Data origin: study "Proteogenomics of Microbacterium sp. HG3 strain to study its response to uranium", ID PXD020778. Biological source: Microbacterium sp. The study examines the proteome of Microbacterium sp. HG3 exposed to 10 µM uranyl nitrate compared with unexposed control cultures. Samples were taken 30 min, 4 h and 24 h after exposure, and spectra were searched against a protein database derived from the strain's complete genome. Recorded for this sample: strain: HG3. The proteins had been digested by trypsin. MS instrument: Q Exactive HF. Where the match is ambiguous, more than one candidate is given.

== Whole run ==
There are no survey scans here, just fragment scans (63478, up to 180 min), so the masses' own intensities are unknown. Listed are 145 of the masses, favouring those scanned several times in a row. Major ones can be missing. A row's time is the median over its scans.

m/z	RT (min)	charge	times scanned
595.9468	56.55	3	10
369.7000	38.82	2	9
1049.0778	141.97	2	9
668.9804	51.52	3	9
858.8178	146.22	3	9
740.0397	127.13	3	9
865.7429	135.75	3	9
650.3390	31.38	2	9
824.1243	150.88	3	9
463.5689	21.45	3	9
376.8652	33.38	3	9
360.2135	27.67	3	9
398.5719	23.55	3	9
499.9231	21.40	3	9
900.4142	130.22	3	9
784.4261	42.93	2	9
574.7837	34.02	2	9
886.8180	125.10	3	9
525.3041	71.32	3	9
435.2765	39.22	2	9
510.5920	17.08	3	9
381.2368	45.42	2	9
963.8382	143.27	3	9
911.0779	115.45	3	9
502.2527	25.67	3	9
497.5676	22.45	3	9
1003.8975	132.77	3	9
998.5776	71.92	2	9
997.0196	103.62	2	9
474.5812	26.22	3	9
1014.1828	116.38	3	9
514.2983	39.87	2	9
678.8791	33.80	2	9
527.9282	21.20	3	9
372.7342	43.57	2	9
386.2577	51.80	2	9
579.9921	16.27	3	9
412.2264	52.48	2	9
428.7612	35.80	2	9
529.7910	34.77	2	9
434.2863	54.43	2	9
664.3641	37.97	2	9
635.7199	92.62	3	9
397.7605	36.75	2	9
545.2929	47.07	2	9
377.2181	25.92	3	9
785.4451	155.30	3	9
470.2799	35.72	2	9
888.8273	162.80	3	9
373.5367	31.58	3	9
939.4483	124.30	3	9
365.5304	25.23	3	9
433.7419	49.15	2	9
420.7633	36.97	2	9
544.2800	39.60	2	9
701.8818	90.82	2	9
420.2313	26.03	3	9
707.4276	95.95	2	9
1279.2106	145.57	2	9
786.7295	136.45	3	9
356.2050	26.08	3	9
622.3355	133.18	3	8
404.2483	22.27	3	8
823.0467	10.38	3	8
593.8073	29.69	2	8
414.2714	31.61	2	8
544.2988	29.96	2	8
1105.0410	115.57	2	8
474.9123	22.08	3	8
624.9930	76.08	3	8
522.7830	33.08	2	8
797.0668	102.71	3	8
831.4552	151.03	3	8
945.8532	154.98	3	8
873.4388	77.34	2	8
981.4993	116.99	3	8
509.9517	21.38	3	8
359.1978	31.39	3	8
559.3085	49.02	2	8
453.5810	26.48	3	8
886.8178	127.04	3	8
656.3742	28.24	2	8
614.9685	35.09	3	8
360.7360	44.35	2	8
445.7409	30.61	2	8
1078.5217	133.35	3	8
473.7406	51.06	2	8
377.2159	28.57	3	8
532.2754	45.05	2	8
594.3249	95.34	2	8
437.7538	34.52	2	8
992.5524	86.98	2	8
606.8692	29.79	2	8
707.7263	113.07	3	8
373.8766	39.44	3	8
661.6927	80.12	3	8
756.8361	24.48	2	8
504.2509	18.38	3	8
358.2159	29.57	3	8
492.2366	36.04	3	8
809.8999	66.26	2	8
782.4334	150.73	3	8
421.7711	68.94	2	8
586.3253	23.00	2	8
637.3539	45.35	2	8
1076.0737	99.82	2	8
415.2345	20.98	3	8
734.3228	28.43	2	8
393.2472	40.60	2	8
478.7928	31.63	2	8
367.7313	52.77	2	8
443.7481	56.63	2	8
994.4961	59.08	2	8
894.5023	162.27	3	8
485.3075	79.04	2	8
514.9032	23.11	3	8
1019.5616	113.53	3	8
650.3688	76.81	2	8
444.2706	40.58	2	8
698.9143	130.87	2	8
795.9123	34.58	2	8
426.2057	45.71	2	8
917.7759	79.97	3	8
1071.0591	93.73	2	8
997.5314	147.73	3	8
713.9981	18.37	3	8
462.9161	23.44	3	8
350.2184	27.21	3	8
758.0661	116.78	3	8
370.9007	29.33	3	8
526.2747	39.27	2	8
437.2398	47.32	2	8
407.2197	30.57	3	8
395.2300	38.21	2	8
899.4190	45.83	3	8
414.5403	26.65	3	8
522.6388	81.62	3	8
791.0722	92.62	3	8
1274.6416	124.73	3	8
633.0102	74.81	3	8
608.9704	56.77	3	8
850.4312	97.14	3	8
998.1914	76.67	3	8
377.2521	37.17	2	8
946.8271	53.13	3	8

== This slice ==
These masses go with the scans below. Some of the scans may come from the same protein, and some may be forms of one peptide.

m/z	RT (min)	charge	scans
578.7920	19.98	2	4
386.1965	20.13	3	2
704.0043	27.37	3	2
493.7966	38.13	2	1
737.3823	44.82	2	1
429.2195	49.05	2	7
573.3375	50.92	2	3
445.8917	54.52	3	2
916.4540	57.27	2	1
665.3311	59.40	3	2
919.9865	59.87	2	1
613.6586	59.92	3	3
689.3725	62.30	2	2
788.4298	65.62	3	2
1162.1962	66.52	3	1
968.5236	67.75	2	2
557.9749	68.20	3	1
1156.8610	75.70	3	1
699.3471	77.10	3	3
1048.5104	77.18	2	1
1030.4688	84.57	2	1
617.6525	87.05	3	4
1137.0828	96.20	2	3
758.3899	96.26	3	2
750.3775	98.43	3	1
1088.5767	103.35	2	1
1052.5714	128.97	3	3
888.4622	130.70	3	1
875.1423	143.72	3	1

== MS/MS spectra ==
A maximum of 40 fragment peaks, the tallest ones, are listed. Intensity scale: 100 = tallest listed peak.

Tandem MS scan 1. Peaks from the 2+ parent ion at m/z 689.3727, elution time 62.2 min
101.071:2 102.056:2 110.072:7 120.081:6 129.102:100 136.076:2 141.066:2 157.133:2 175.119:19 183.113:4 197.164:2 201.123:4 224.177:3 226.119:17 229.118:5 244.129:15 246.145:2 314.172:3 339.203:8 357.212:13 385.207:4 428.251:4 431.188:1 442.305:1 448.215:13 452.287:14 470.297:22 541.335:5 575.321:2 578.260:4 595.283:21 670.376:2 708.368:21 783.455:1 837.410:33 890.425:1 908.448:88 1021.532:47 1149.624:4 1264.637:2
Top candidate: LDKLAEIFGSER (confidence 0.99)
What each peak is: 102.056 is Imm-E, 120.081 is Imm-F, 175.119 is y1, 201.123 is a2, 229.118 is b2, 244.129 is internal DK, 314.172 is internal LAE, 339.203 is b3-H2O, 357.212 is b3, 428.251 is internal DKLA, 431.188 is y4-NH3, 442.305 is a4, 448.215 is y4, 452.287 is b4-H2O, 470.297 is b4, 541.335 is b5, 575.321 is y10++, 578.260 is y5-NH3, 595.283 is y5, 670.376 is b6, 708.368 is y6, 783.455 is b7, 837.410 is y7, 908.448 is y8, 1021.532 is y9, 1149.624 is y10

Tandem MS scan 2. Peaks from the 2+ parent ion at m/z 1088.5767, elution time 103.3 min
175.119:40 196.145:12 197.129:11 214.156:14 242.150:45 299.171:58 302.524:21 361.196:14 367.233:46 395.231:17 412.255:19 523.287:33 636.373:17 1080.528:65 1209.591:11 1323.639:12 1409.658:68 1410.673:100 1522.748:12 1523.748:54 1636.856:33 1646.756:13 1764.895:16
Top candidate: not identified
Some peaks fit a peptide that may have been co-isolated: QLGIQLISNQPQYSMLWR (2+), giving 175.119 is y1, 242.150 is b2, 299.171 is b3, 361.196 is y2, 412.255 is b4, 1080.528 is y8, 1409.658 is y11, 1522.748 is y12

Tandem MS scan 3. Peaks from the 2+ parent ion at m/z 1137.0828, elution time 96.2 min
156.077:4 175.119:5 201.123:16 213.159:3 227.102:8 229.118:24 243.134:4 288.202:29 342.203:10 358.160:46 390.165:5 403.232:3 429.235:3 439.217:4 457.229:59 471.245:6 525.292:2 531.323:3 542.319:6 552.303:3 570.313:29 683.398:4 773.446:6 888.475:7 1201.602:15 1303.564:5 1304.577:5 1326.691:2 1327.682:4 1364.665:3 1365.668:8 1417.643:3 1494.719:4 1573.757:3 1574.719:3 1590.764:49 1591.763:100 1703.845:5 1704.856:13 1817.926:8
Top candidate: DIEVLLPEYPTDDLEKDIR (confidence 0.99)
What each peak is: 175.119 is y1, 201.123 is a2, 213.159 is internal VL, 227.102 is internal PE, 229.118 is b2, 243.134 is internal IE, 288.202 is y2, 342.203 is internal IEV, 358.160 is b3, 390.165 is internal PEY, 403.232 is y3, 429.235 is a4, 439.217 is b4-H2O, 457.229 is b4, 531.323 is y4, 542.319 is a5, 552.303 is b5-H2O, 570.313 is b5, 683.398 is b6, 773.446 is y6, 888.475 is y7, 1201.602 is y10, 1364.665 is y11, 1590.764 is y13, 1703.845 is y14

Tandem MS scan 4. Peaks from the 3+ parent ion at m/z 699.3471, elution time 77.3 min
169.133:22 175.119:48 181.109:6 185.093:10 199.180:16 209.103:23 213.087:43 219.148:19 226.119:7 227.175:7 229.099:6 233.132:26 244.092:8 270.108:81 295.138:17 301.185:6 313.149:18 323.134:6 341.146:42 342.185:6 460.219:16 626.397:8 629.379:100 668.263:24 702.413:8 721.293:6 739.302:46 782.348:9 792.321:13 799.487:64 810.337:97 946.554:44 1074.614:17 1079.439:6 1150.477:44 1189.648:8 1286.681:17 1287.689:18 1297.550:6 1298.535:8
Top candidate: HADGTEGAAPDGAFVAPMLLR (confidence 0.99)
What each peak is: 175.119 is y1, 181.109 is a2, 185.093 is internal PD-CO, 199.180 is internal LL-CO, 209.103 is b2, 213.087 is internal PD, 227.175 is internal LL, 229.099 is internal PM, 244.092 is internal ADG, 270.108 is internal PDG, 341.146 is internal APDG, 342.185 is internal PML, 629.379 is y5, 668.263 is b7, 721.293 is b8-H2O, 739.302 is b8, 782.348 is a9, 792.321 is b9-H2O, 799.487 is y7, 810.337 is b9, 946.554 is y8, 1074.614 is y10, 1079.439 is b12, 1150.477 is b13, 1189.648 is y11, 1297.550 is b14

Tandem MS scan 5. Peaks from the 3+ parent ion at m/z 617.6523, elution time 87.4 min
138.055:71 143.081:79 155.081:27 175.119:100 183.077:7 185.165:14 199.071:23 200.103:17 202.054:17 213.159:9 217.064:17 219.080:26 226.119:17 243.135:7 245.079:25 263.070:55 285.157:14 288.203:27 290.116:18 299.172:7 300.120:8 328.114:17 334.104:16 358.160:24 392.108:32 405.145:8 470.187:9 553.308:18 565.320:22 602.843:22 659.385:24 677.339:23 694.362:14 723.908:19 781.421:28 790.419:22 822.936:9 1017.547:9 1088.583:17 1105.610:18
Top candidate: AAM(+15.99)DELVANLIEAYRR (confidence 0.99)
What each peak is: 143.081 is b2, 175.119 is y1, 185.165 is internal LV-CO, 213.159 is internal LV, 219.080 is internal AM(+15.99), 226.119 is b3-CH4SO, 243.135 is internal EL, 245.079 is internal DE, 263.070 is internal M(+15.99)D, 285.157 is internal VAN, 290.116 is b3, 299.172 is internal ANL, 334.104 is internal AM(+15.99)D, 358.160 is internal DEL, 405.145 is b4, 470.187 is b5-CH4SO, 553.308 is y9++, 565.320 is y4, 602.843 is y10++, 659.385 is y11++, 677.339 is y5-NH3, 694.362 is y5, 723.908 is y12++, 781.421 is y13++, 790.419 is y6-NH3, 1017.547 is y8-NH3, 1088.583 is y9-NH3, 1105.610 is y9

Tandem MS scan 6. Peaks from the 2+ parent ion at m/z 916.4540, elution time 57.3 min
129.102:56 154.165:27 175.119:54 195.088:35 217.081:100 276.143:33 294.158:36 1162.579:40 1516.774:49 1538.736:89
Top candidate: SEVPSGLKEEPFELDR (confidence 0.90)
What each peak is: 175.119 is y1, 217.081 is b2, 1162.579 is y9, 1516.774 is y13

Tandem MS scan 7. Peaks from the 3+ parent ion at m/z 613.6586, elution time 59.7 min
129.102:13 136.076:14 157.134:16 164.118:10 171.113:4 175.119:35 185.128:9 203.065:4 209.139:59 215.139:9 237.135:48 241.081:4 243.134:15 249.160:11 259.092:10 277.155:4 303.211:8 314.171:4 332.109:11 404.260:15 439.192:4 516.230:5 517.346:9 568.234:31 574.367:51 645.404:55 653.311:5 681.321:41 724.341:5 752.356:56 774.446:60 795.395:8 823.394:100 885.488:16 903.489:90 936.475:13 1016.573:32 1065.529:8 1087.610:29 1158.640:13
Top candidate: HVSDELAAIEEAGLTKR (confidence 0.99)
What each peak is: 157.134 is internal LA-CO, 171.113 is internal GL, 175.119 is y1, 185.128 is internal LA, 203.065 is internal SD, 209.139 is a2, 215.139 is internal LT, 237.135 is b2, 241.081 is internal EE-H2O, 243.134 is internal EL, 259.092 is internal EE, 303.211 is y2, 314.171 is internal ELA, 332.109 is internal SDE, 404.260 is y3, 439.192 is b4, 517.346 is y4, 568.234 is b5, 574.367 is y5, 645.404 is y6, 681.321 is b6, 752.356 is b7, 774.446 is y7, 795.395 is a8, 823.394 is b8, 903.489 is y8, 936.475 is b9, 1016.573 is y9, 1065.529 is b10, 1087.610 is y10, 1158.640 is y11

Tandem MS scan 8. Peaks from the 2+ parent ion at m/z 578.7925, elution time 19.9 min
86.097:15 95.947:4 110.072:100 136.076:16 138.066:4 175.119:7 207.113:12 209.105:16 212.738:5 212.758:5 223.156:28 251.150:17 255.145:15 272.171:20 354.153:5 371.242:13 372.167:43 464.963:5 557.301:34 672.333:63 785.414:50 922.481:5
Top candidate: YAHIDGEVPR (confidence 0.99)
What each peak is: 86.097 is Imm-L/I, 110.072 is Imm-H, 136.076 is Imm-Y, 175.119 is y1, 207.113 is a2, 209.105 is internal AH, 223.156 is internal HI-CO, 251.150 is internal HI, 255.145 is y2-NH3, 272.171 is y2, 354.153 is b3-H2O, 371.242 is y3, 372.167 is b3, 557.301 is y5, 672.333 is y6, 785.414 is y7, 922.481 is y8

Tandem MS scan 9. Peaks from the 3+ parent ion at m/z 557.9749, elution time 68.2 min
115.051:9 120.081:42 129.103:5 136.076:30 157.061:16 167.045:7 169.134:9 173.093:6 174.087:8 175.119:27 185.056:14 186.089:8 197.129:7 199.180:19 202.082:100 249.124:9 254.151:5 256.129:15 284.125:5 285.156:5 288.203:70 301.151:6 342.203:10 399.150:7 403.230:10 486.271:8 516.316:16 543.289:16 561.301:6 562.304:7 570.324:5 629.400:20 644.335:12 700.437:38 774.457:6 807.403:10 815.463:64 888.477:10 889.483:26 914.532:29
Top candidate: ATVGQLPVVYTGPVDR (confidence 0.90)
What each peak is: 136.076 is Imm-Y, 173.093 is b2, 175.119 is y1, 254.151 is b3-H2O, 486.271 is y4, 543.289 is y5, 570.324 is b6, 644.335 is y6, 807.403 is y7

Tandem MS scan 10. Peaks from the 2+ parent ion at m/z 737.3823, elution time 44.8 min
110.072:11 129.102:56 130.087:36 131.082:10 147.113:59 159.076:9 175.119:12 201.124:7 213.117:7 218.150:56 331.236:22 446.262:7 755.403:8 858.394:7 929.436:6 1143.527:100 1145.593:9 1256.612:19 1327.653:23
Top candidate: SADDLRAEAVDIAK (confidence 0.99)
What each peak is: 129.102 is y1-H2O, 130.087 is y1-NH3, 131.082 is a2, 147.113 is y1, 159.076 is b2, 201.124 is y2-NH3, 218.150 is y2, 331.236 is y3, 446.262 is y4, 858.394 is b8, 929.436 is b9, 1143.527 is b11, 1256.612 is b12, 1327.653 is b13

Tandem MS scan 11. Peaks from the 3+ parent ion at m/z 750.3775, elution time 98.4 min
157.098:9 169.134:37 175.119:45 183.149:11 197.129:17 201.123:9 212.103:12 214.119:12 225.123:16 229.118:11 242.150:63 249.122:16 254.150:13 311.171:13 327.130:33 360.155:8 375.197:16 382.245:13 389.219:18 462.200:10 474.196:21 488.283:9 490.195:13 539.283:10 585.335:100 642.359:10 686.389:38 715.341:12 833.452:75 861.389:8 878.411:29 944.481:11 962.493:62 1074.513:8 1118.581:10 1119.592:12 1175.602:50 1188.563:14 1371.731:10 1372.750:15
Top candidate: LQFPNDYPVGGVEFTPLAER (confidence 0.99)
What each peak is: 157.098 is internal VG, 169.134 is internal PV-CO, 175.119 is y1, 197.129 is internal PV, 201.123 is internal VE-CO, 212.103 is internal PN, 214.119 is internal VGG, 225.123 is b2-NH3, 229.118 is internal VE, 242.150 is b2, 249.122 is internal FT, 254.150 is internal PVG, 311.171 is internal PVGG, 327.130 is internal PND, 375.197 is y3, 389.219 is b3, 474.196 is internal FPND, 488.283 is y4, 490.195 is internal PNDY, 539.283 is internal PVGGVE, 585.335 is y5, 686.389 is y6, 715.341 is b6, 833.452 is y7, 878.411 is b7, 944.481 is y8-H2O, 962.493 is y8, 1074.513 is b9, 1118.581 is y10, 1119.592 is y10 isotope, 1175.602 is y11, 1188.563 is b11, 1371.731 is y13

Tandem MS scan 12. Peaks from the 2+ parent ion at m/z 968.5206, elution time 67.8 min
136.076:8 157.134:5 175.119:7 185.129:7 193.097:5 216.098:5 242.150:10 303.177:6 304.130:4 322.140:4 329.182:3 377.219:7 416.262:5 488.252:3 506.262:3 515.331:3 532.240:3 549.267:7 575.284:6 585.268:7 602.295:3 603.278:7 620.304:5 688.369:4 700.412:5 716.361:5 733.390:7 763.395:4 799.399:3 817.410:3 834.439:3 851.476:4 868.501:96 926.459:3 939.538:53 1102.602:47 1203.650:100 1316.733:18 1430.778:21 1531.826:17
Top candidate: ALGYTNITYAPAGQVIQR (confidence 0.99)
What each peak is: 136.076 is Imm-Y, 157.134 is a2, 175.119 is y1, 185.129 is b2, 216.098 is internal TN, 242.150 is b3, 303.177 is y2, 304.130 is internal GYT-H2O, 322.140 is internal GYT, 329.182 is internal TNI, 416.262 is y3, 488.252 is b5-H2O, 506.262 is b5, 515.331 is y4, 602.295 is b6-H2O, 603.278 is b6-NH3, 620.304 is b6, 700.412 is y6, 716.361 is b7-NH3, 733.390 is b7, 817.410 is b8-NH3, 834.439 is b8, 851.476 is y8-NH3, 868.501 is y8, 939.538 is y9, 1102.602 is y10, 1203.650 is y11, 1316.733 is y12, 1430.778 is y13, 1531.826 is y14

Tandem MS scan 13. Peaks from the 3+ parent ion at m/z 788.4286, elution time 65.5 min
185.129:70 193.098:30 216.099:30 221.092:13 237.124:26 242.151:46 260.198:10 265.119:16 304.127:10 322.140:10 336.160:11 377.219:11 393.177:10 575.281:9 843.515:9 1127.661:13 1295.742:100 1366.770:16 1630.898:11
Relative to scan 12, this peptide measures about 427.24 Da heavier. Shared peaks include that scan's b2 and b3. Moved by the same mass: that scan's y3 to 843.515 (y7 here), y6 to 1127.661 (y10 here), y8 to 1295.742 (y12 here), y9 to 1366.770 (y13 here), y11 to 1630.898 (y15 here).
Top candidate: ALGYTNITYAPAGQVIQRGELK (confidence 0.90)
What each peak is: 185.129 is b2, 193.098 is internal GY-CO, 216.099 is internal TN, 221.092 is internal GY, 237.124 is internal YT-CO, 242.151 is b3, 260.198 is y2, 265.119 is internal YT, 322.140 is internal GYT, 843.515 is y7, 1127.661 is y10, 1295.742 is y12, 1366.770 is y13, 1630.898 is y15

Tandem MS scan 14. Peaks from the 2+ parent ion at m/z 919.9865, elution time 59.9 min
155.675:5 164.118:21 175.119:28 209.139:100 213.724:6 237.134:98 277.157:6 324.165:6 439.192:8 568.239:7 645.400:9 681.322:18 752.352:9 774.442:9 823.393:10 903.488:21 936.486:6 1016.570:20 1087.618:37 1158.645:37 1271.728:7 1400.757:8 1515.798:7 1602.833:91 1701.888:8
The same neutral mass as scan 7, in a different charge state and at about the same time. The peaks in common include scan 7's b9, y1, y6, y7, y8, y9, y10 and y11.
Top candidate: HVSDELAAIEEAGLTKR (confidence 0.99)
What each peak is: 175.119 is y1, 209.139 is a2, 237.134 is b2, 324.165 is b3, 439.192 is b4, 568.239 is b5, 645.400 is y6, 681.322 is b6, 752.352 is b7, 774.442 is y7, 823.393 is b8, 903.488 is y8, 936.486 is b9, 1016.570 is y9, 1087.618 is y10, 1158.645 is y11, 1271.728 is y12, 1400.757 is y13, 1515.798 is y14, 1602.833 is y15, 1701.888 is y16

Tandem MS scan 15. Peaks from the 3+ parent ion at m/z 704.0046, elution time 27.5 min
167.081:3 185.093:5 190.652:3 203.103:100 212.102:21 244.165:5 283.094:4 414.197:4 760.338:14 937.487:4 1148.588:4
Top candidate: NRYNPDSGPRPIEEAPNPS (confidence 0.60)
What each peak is: 185.093 is y2-H2O, 203.103 is y2, 212.102 is internal NP, 414.197 is y4, 760.338 is b6

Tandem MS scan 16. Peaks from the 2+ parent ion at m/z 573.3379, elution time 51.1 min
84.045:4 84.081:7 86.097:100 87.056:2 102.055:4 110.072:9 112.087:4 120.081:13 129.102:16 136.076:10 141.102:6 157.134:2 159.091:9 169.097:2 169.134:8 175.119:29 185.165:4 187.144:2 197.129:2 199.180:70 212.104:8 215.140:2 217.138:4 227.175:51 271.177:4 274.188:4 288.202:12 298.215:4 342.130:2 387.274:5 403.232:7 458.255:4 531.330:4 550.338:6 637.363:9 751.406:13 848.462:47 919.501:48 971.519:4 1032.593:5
Top candidate: IIAPNSYIVR (confidence 0.99)
What each peak is: 86.097 is Imm-L/I, 87.056 is Imm-N, 112.087 is Imm-R-NH3, 136.076 is Imm-Y, 141.102 is internal AP-CO, 169.097 is internal AP, 175.119 is y1, 199.180 is a2, 212.104 is internal PN, 227.175 is b2, 274.188 is y2, 298.215 is b3, 387.274 is y3, 550.338 is y4, 637.363 is y5, 751.406 is y6, 848.462 is y7, 919.501 is y8, 1032.593 is y9

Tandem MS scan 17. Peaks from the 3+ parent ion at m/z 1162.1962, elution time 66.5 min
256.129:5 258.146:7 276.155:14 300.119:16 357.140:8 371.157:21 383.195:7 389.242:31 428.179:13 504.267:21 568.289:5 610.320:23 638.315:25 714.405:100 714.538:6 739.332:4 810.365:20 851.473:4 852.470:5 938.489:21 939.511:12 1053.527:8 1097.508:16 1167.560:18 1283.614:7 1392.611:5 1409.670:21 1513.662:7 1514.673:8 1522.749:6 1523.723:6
Top candidate: APSDGPIGDSSLSVDDGTGSM(+15.99)LNQNDSHPLDLEK (confidence 0.99)
What each peak is: 256.129 is b3, 258.146 is y2-H2O, 276.155 is y2, 300.119 is internal PSD, 357.140 is internal PSDG, 371.157 is b4, 383.195 is internal DGPI, 389.242 is y3, 428.179 is b5, 504.267 is y4, 610.320 is a7, 638.315 is b7, 714.405 is y6, 810.365 is b9, 851.473 is y7, 938.489 is y8, 1053.527 is y9, 1097.508 is b12, 1167.560 is y10, 1283.614 is b14, 1409.670 is y12, 1513.662 is b16, 1514.673 is b16 isotope, 1522.749 is y13

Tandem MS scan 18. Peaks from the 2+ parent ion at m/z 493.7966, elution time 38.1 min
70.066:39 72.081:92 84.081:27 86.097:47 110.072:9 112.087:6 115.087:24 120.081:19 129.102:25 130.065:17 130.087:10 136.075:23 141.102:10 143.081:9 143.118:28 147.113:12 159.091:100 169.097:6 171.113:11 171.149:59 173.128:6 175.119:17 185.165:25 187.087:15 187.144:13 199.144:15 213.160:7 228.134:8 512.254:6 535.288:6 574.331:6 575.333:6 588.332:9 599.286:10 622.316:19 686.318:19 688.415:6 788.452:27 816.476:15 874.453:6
Top candidate: VVSLAEQIK (confidence 0.90)
What each peak is: 72.081 is Imm-V, 84.081 is Imm-K-NH3, 86.097 is Imm-L/I, 129.102 is y1-H2O, 130.087 is y1-NH3, 147.113 is y1, 171.149 is a2, 199.144 is b2, 588.332 is y5, 788.452 is y7

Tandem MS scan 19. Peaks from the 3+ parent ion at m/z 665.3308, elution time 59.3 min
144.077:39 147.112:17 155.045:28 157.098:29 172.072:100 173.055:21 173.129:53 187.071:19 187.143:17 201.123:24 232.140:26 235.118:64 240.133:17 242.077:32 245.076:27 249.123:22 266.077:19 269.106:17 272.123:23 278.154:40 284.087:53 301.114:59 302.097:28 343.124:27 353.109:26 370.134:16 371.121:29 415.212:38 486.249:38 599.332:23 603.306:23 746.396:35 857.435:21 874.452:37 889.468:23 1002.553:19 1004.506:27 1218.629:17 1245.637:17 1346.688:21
Top candidate: NGESIFTDQKQFLAHMK (confidence 0.99)
What each peak is: 144.077 is a2, 147.112 is y1, 155.045 is b2-NH3, 172.072 is b2, 173.129 is internal SI-CO, 187.071 is internal GE, 201.123 is internal SI, 249.123 is internal FT, 269.106 is internal HM, 278.154 is y2, 284.087 is b3-NH3, 301.114 is b3, 370.134 is b4-H2O, 371.121 is b4-NH3, 415.212 is y3, 486.249 is y4, 599.332 is y5, 746.396 is y6, 857.435 is y7-NH3, 874.452 is y7, 1002.553 is y8, 1245.637 is y10, 1346.688 is y11

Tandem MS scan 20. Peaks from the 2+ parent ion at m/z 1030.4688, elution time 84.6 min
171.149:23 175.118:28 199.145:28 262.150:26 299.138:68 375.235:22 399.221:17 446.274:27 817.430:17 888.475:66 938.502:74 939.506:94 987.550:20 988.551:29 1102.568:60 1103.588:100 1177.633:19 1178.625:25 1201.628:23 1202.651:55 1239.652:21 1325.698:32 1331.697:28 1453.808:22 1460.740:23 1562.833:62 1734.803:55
Top candidate: YYGGC(+57.02)EEVDVAEELAISR (confidence 0.99)
What each peak is: 175.118 is y1, 262.150 is y2, 299.138 is a2, 375.235 is y3, 446.274 is y4, 817.430 is y7, 888.475 is y8, 987.550 is y9, 1102.568 is y10, 1201.628 is y11

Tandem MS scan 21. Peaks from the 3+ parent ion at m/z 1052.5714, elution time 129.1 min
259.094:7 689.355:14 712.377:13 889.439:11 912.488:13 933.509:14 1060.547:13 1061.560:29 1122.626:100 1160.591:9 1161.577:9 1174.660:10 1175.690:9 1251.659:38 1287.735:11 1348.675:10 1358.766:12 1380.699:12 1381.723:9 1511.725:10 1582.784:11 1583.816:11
Top candidate: no reliable match
Some peaks fit a peptide that may have been co-isolated: DVIQNHLLQLLALTAMEEPISLSAEHLR (3+), giving 712.377 is y6, 912.488 is y8, 933.509 is b8, 1122.626 is y10, 1174.660 is b10, 1287.735 is b11, 1582.784 is y14

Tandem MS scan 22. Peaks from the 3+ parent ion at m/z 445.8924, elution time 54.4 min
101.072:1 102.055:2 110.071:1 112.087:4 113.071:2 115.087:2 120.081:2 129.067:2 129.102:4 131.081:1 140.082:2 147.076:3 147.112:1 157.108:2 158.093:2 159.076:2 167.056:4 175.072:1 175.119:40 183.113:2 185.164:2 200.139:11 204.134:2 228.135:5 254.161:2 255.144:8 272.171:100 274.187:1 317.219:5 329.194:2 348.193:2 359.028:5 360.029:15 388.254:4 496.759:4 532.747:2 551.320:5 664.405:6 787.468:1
Top candidate: no reliable match

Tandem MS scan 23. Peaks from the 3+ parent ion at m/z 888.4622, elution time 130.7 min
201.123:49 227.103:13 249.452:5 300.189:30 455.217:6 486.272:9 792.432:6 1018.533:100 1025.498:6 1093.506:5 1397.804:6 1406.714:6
Top candidate: SIVWPELDAFVSTTVPEGLGNIYR (confidence 0.90)
What each peak is: 201.123 is b2, 227.103 is internal PE, 300.189 is b3, 486.272 is b4, 792.432 is y7, 1018.533 is y9, 1406.714 is y13

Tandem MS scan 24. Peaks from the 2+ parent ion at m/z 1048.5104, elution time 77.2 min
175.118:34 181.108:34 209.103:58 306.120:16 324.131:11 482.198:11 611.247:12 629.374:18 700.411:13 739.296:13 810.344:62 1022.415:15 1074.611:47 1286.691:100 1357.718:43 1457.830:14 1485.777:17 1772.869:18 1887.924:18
The same neutral mass as scan 4, at another charge and at about the same time. The peaks in common include scan 4's b2, b8, b9, y1, y5 and y10.
Top candidate: HADGTEGAAPDGAFVAPMLLR (confidence 0.90)
What each peak is: 175.118 is y1, 181.108 is a2, 209.103 is b2, 306.120 is b3-H2O, 324.131 is b3, 482.198 is b5, 611.247 is b6, 629.374 is y5, 700.411 is y6, 739.296 is b8, 810.344 is b9, 1022.415 is b11, 1074.611 is y10, 1286.691 is y12, 1357.718 is y13, 1485.777 is y15, 1772.869 is y18, 1887.924 is y19

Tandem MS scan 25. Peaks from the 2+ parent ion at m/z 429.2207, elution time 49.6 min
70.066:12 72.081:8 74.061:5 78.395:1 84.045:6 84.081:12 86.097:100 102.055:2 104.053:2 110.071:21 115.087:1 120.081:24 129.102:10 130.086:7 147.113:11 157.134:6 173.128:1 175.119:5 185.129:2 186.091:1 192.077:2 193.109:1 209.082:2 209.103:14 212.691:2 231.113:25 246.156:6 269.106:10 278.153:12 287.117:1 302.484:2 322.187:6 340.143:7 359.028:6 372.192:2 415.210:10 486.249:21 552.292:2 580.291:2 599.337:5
Compared with scan 19, the neutral mass is about 1136.54 Da lighter. Recurring here: that scan's y1, y2, y3, y4 and y5.
Top candidate: (-17.03)-QFLAHMK (confidence 0.99)
What each peak is: 84.045 is a1, 84.081 is Imm-K-NH3, 86.097 is Imm-L/I, 104.053 is Imm-M, 110.071 is Imm-H, 120.081 is Imm-F, 129.102 is y1-H2O, 130.086 is y1-NH3, 147.113 is y1, 157.134 is internal LA-CO, 185.129 is internal LA, 209.103 is internal AH, 231.113 is a2, 269.106 is internal HM, 278.153 is y2, 322.187 is internal LAH, 340.143 is internal AHM, 372.192 is b3, 415.210 is y3, 486.249 is y4, 552.292 is a5, 580.291 is b5, 599.337 is y5

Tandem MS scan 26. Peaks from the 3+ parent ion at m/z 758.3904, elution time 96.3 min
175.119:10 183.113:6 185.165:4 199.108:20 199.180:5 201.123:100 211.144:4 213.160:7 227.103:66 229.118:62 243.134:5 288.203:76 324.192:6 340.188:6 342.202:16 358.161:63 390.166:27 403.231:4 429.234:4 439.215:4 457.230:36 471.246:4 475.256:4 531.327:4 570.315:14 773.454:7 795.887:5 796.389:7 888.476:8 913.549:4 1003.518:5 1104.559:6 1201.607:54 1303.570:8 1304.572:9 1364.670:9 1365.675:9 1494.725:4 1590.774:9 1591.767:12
Same neutral mass as scan 3, at another charge and at about the same time. Recurring here: scan 3's y2, y3, y4, y6, y7, y10, y11 and y13.
Top candidate: DIEVLLPEYPTDDLEKDIR (confidence 0.99)
What each peak is: 175.119 is y1, 185.165 is internal VL-CO, 199.108 is internal PT, 201.123 is a2, 211.144 is internal LP, 213.160 is internal VL, 227.103 is internal PE, 229.118 is b2, 243.134 is internal IE, 288.203 is y2, 324.192 is internal IEV-H2O, 340.188 is internal LPE, 342.202 is internal IEV, 358.161 is b3, 390.166 is internal PEY, 403.231 is y3, 429.234 is a4, 439.215 is b4-H2O, 457.230 is b4, 531.327 is y4, 570.315 is b5, 773.454 is y6, 795.887 is y13++, 796.389 is y13++ isotope, 888.476 is y7, 1104.559 is y9, 1201.607 is y10, 1364.670 is y11, 1365.675 is y11 isotope, 1590.774 is y13, 1591.767 is y13 isotope

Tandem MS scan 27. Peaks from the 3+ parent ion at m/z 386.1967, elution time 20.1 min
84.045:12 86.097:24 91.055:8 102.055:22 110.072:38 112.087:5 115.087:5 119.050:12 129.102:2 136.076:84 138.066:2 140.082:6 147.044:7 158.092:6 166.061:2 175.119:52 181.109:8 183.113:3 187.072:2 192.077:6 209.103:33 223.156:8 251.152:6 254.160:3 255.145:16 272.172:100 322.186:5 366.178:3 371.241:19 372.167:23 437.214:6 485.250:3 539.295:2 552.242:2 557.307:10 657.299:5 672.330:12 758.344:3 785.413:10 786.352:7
Same neutral mass as scan 8, at another charge and at about the same time. Shared peaks include that scan's b3, y1, y2, y3, y5, y6 and y7.
Top candidate: YAHIDGEVPR (confidence 0.99)
What each peak is: 84.045 is Imm-E-H2O, 86.097 is Imm-L/I, 102.055 is Imm-E, 110.072 is Imm-H, 112.087 is Imm-R-NH3, 136.076 is Imm-Y, 158.092 is y1-NH3, 175.119 is y1, 181.109 is internal AH-CO, 187.072 is internal GE, 209.103 is internal AH, 223.156 is internal HI-CO, 251.152 is internal HI, 254.160 is y2-H2O, 255.145 is y2-NH3, 272.172 is y2, 322.186 is internal AHI, 366.178 is internal HID, 371.241 is y3, 372.167 is b3, 437.214 is internal AHID, 485.250 is b4, 539.295 is y5-H2O, 557.307 is y5, 657.299 is b6, 672.330 is y6, 785.413 is y7

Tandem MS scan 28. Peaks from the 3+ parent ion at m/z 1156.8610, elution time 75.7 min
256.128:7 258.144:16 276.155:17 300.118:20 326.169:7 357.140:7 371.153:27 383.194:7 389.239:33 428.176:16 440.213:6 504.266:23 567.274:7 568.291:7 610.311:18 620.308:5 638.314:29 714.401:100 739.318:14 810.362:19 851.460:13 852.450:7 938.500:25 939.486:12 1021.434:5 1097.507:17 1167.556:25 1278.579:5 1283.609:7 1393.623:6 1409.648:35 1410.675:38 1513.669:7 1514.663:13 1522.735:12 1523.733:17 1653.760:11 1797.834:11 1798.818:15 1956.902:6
Compared with scan 17, the neutral mass is about 16.01 Da lighter. Recurring here: scan 17's y3, y4, y6, y7, y8, y10, y12 and y13.
Top candidate: APSDGPIGDSSLSVDDGTGSMLNQNDSHPLDLEK (confidence 0.99)
What each peak is: 256.128 is b3, 258.144 is y2-H2O, 276.155 is y2, 300.118 is internal PSD, 326.169 is internal PLD, 357.140 is internal PSDG, 371.153 is b4, 383.194 is internal DGPI, 389.239 is y3, 428.176 is b5, 504.266 is y4, 567.274 is internal PSDGPI, 620.308 is b7-H2O, 638.314 is b7, 714.401 is y6, 810.362 is b9, 851.460 is y7, 938.500 is y8, 1097.507 is b12, 1167.556 is y10, 1278.579 is y11-NH3, 1283.609 is b14, 1409.648 is y12, 1513.669 is b16, 1514.663 is b16 isotope, 1522.735 is y13, 1523.733 is y13 isotope, 1653.760 is y14, 1797.834 is y16

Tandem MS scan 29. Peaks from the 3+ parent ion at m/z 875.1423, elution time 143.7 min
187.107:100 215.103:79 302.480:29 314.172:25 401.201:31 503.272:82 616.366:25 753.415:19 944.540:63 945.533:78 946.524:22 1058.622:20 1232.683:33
Top candidate: DVVSPLAAVSPVADASSISQLIAWAR (confidence 0.90)
What each peak is: 187.107 is a2, 215.103 is b2, 314.172 is b3, 401.201 is b4, 503.272 is y4, 616.366 is y5, 753.415 is b8, 944.540 is y8

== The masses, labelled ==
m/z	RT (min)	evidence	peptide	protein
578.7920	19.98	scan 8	YAHIDGEVPR	-
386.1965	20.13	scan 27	YAHIDGEVPR	-
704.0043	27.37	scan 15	NRYNPDSGPRPIEEAPNPS (uncertain)	-
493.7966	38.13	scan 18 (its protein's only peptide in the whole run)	VVSLAEQIK	DUF305 domain-containing protein (A0AAD3X0E7) (rests on one peptide)
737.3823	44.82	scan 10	SADDLRAEAVDIAK	-
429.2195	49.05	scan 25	(-17.03)-QFLAHMK	Iron-sulfur cluster-binding protein, RIESKE family (A0A4Y4B5T9)
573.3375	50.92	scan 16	IIAPNSYIVR	-
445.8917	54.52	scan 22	unlabelled	-
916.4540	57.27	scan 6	SEVPSGLKEEPFELDR	-
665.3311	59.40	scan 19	NGESIFTDQKQFLAHMK	Iron-sulfur cluster-binding protein, RIESKE family (A0A4Y4B5T9)
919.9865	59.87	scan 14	HVSDELAAIEEAGLTKR	-
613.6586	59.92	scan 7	HVSDELAAIEEAGLTKR	-
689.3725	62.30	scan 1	LDKLAEIFGSER	-
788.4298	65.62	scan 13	ALGYTNITYAPAGQVIQRGELK	Iron-sulfur cluster-binding protein, RIESKE family (A0A4Y4B5T9)
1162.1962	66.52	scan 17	APSDGPIGDSSLSVDDGTGSM(+15.99)LNQNDSHPLDLEK	Iron-sulfur cluster-binding protein, RIESKE family (A0A4Y4B5T9)
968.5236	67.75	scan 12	ALGYTNITYAPAGQVIQR	Iron-sulfur cluster-binding protein, RIESKE family (A0A4Y4B5T9)
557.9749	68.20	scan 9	ATVGQLPVVYTGPVDR	-
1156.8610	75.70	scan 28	APSDGPIGDSSLSVDDGTGSMLNQNDSHPLDLEK	Iron-sulfur cluster-binding protein, RIESKE family (A0A4Y4B5T9)
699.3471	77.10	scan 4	HADGTEGAAPDGAFVAPMLLR	-
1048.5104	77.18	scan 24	HADGTEGAAPDGAFVAPMLLR	-
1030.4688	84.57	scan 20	YYGGC(+57.02)EEVDVAEELAISR	-
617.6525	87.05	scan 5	AAM(+15.99)DELVANLIEAYRR	-
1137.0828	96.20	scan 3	DIEVLLPEYPTDDLEKDIR	Iron-sulfur cluster-binding protein, RIESKE family (A0A4Y4B5T9)
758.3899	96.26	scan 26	DIEVLLPEYPTDDLEKDIR	Iron-sulfur cluster-binding protein, RIESKE family (A0A4Y4B5T9)
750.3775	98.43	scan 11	LQFPNDYPVGGVEFTPLAER	ABC transporter substrate-binding protein (A0AAJ5VB64)
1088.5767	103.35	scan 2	unlabelled	-
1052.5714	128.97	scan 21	unlabelled	-
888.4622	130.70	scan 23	SIVWPELDAFVSTTVPEGLGNIYR	-
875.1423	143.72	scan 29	DVVSPLAAVSPVADASSISQLIAWAR	-

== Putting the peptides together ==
- Scans 3, 12, 13, 17, 19, 25, 26 and 28: 6 peptides of Iron-sulfur cluster-binding protein, RIESKE family (F6W70_08500, A0A4Y4B5T9, Microbacterium maritypicum). These scans cover residues 77-117, 125-158 and 239-255 of its 525 residues.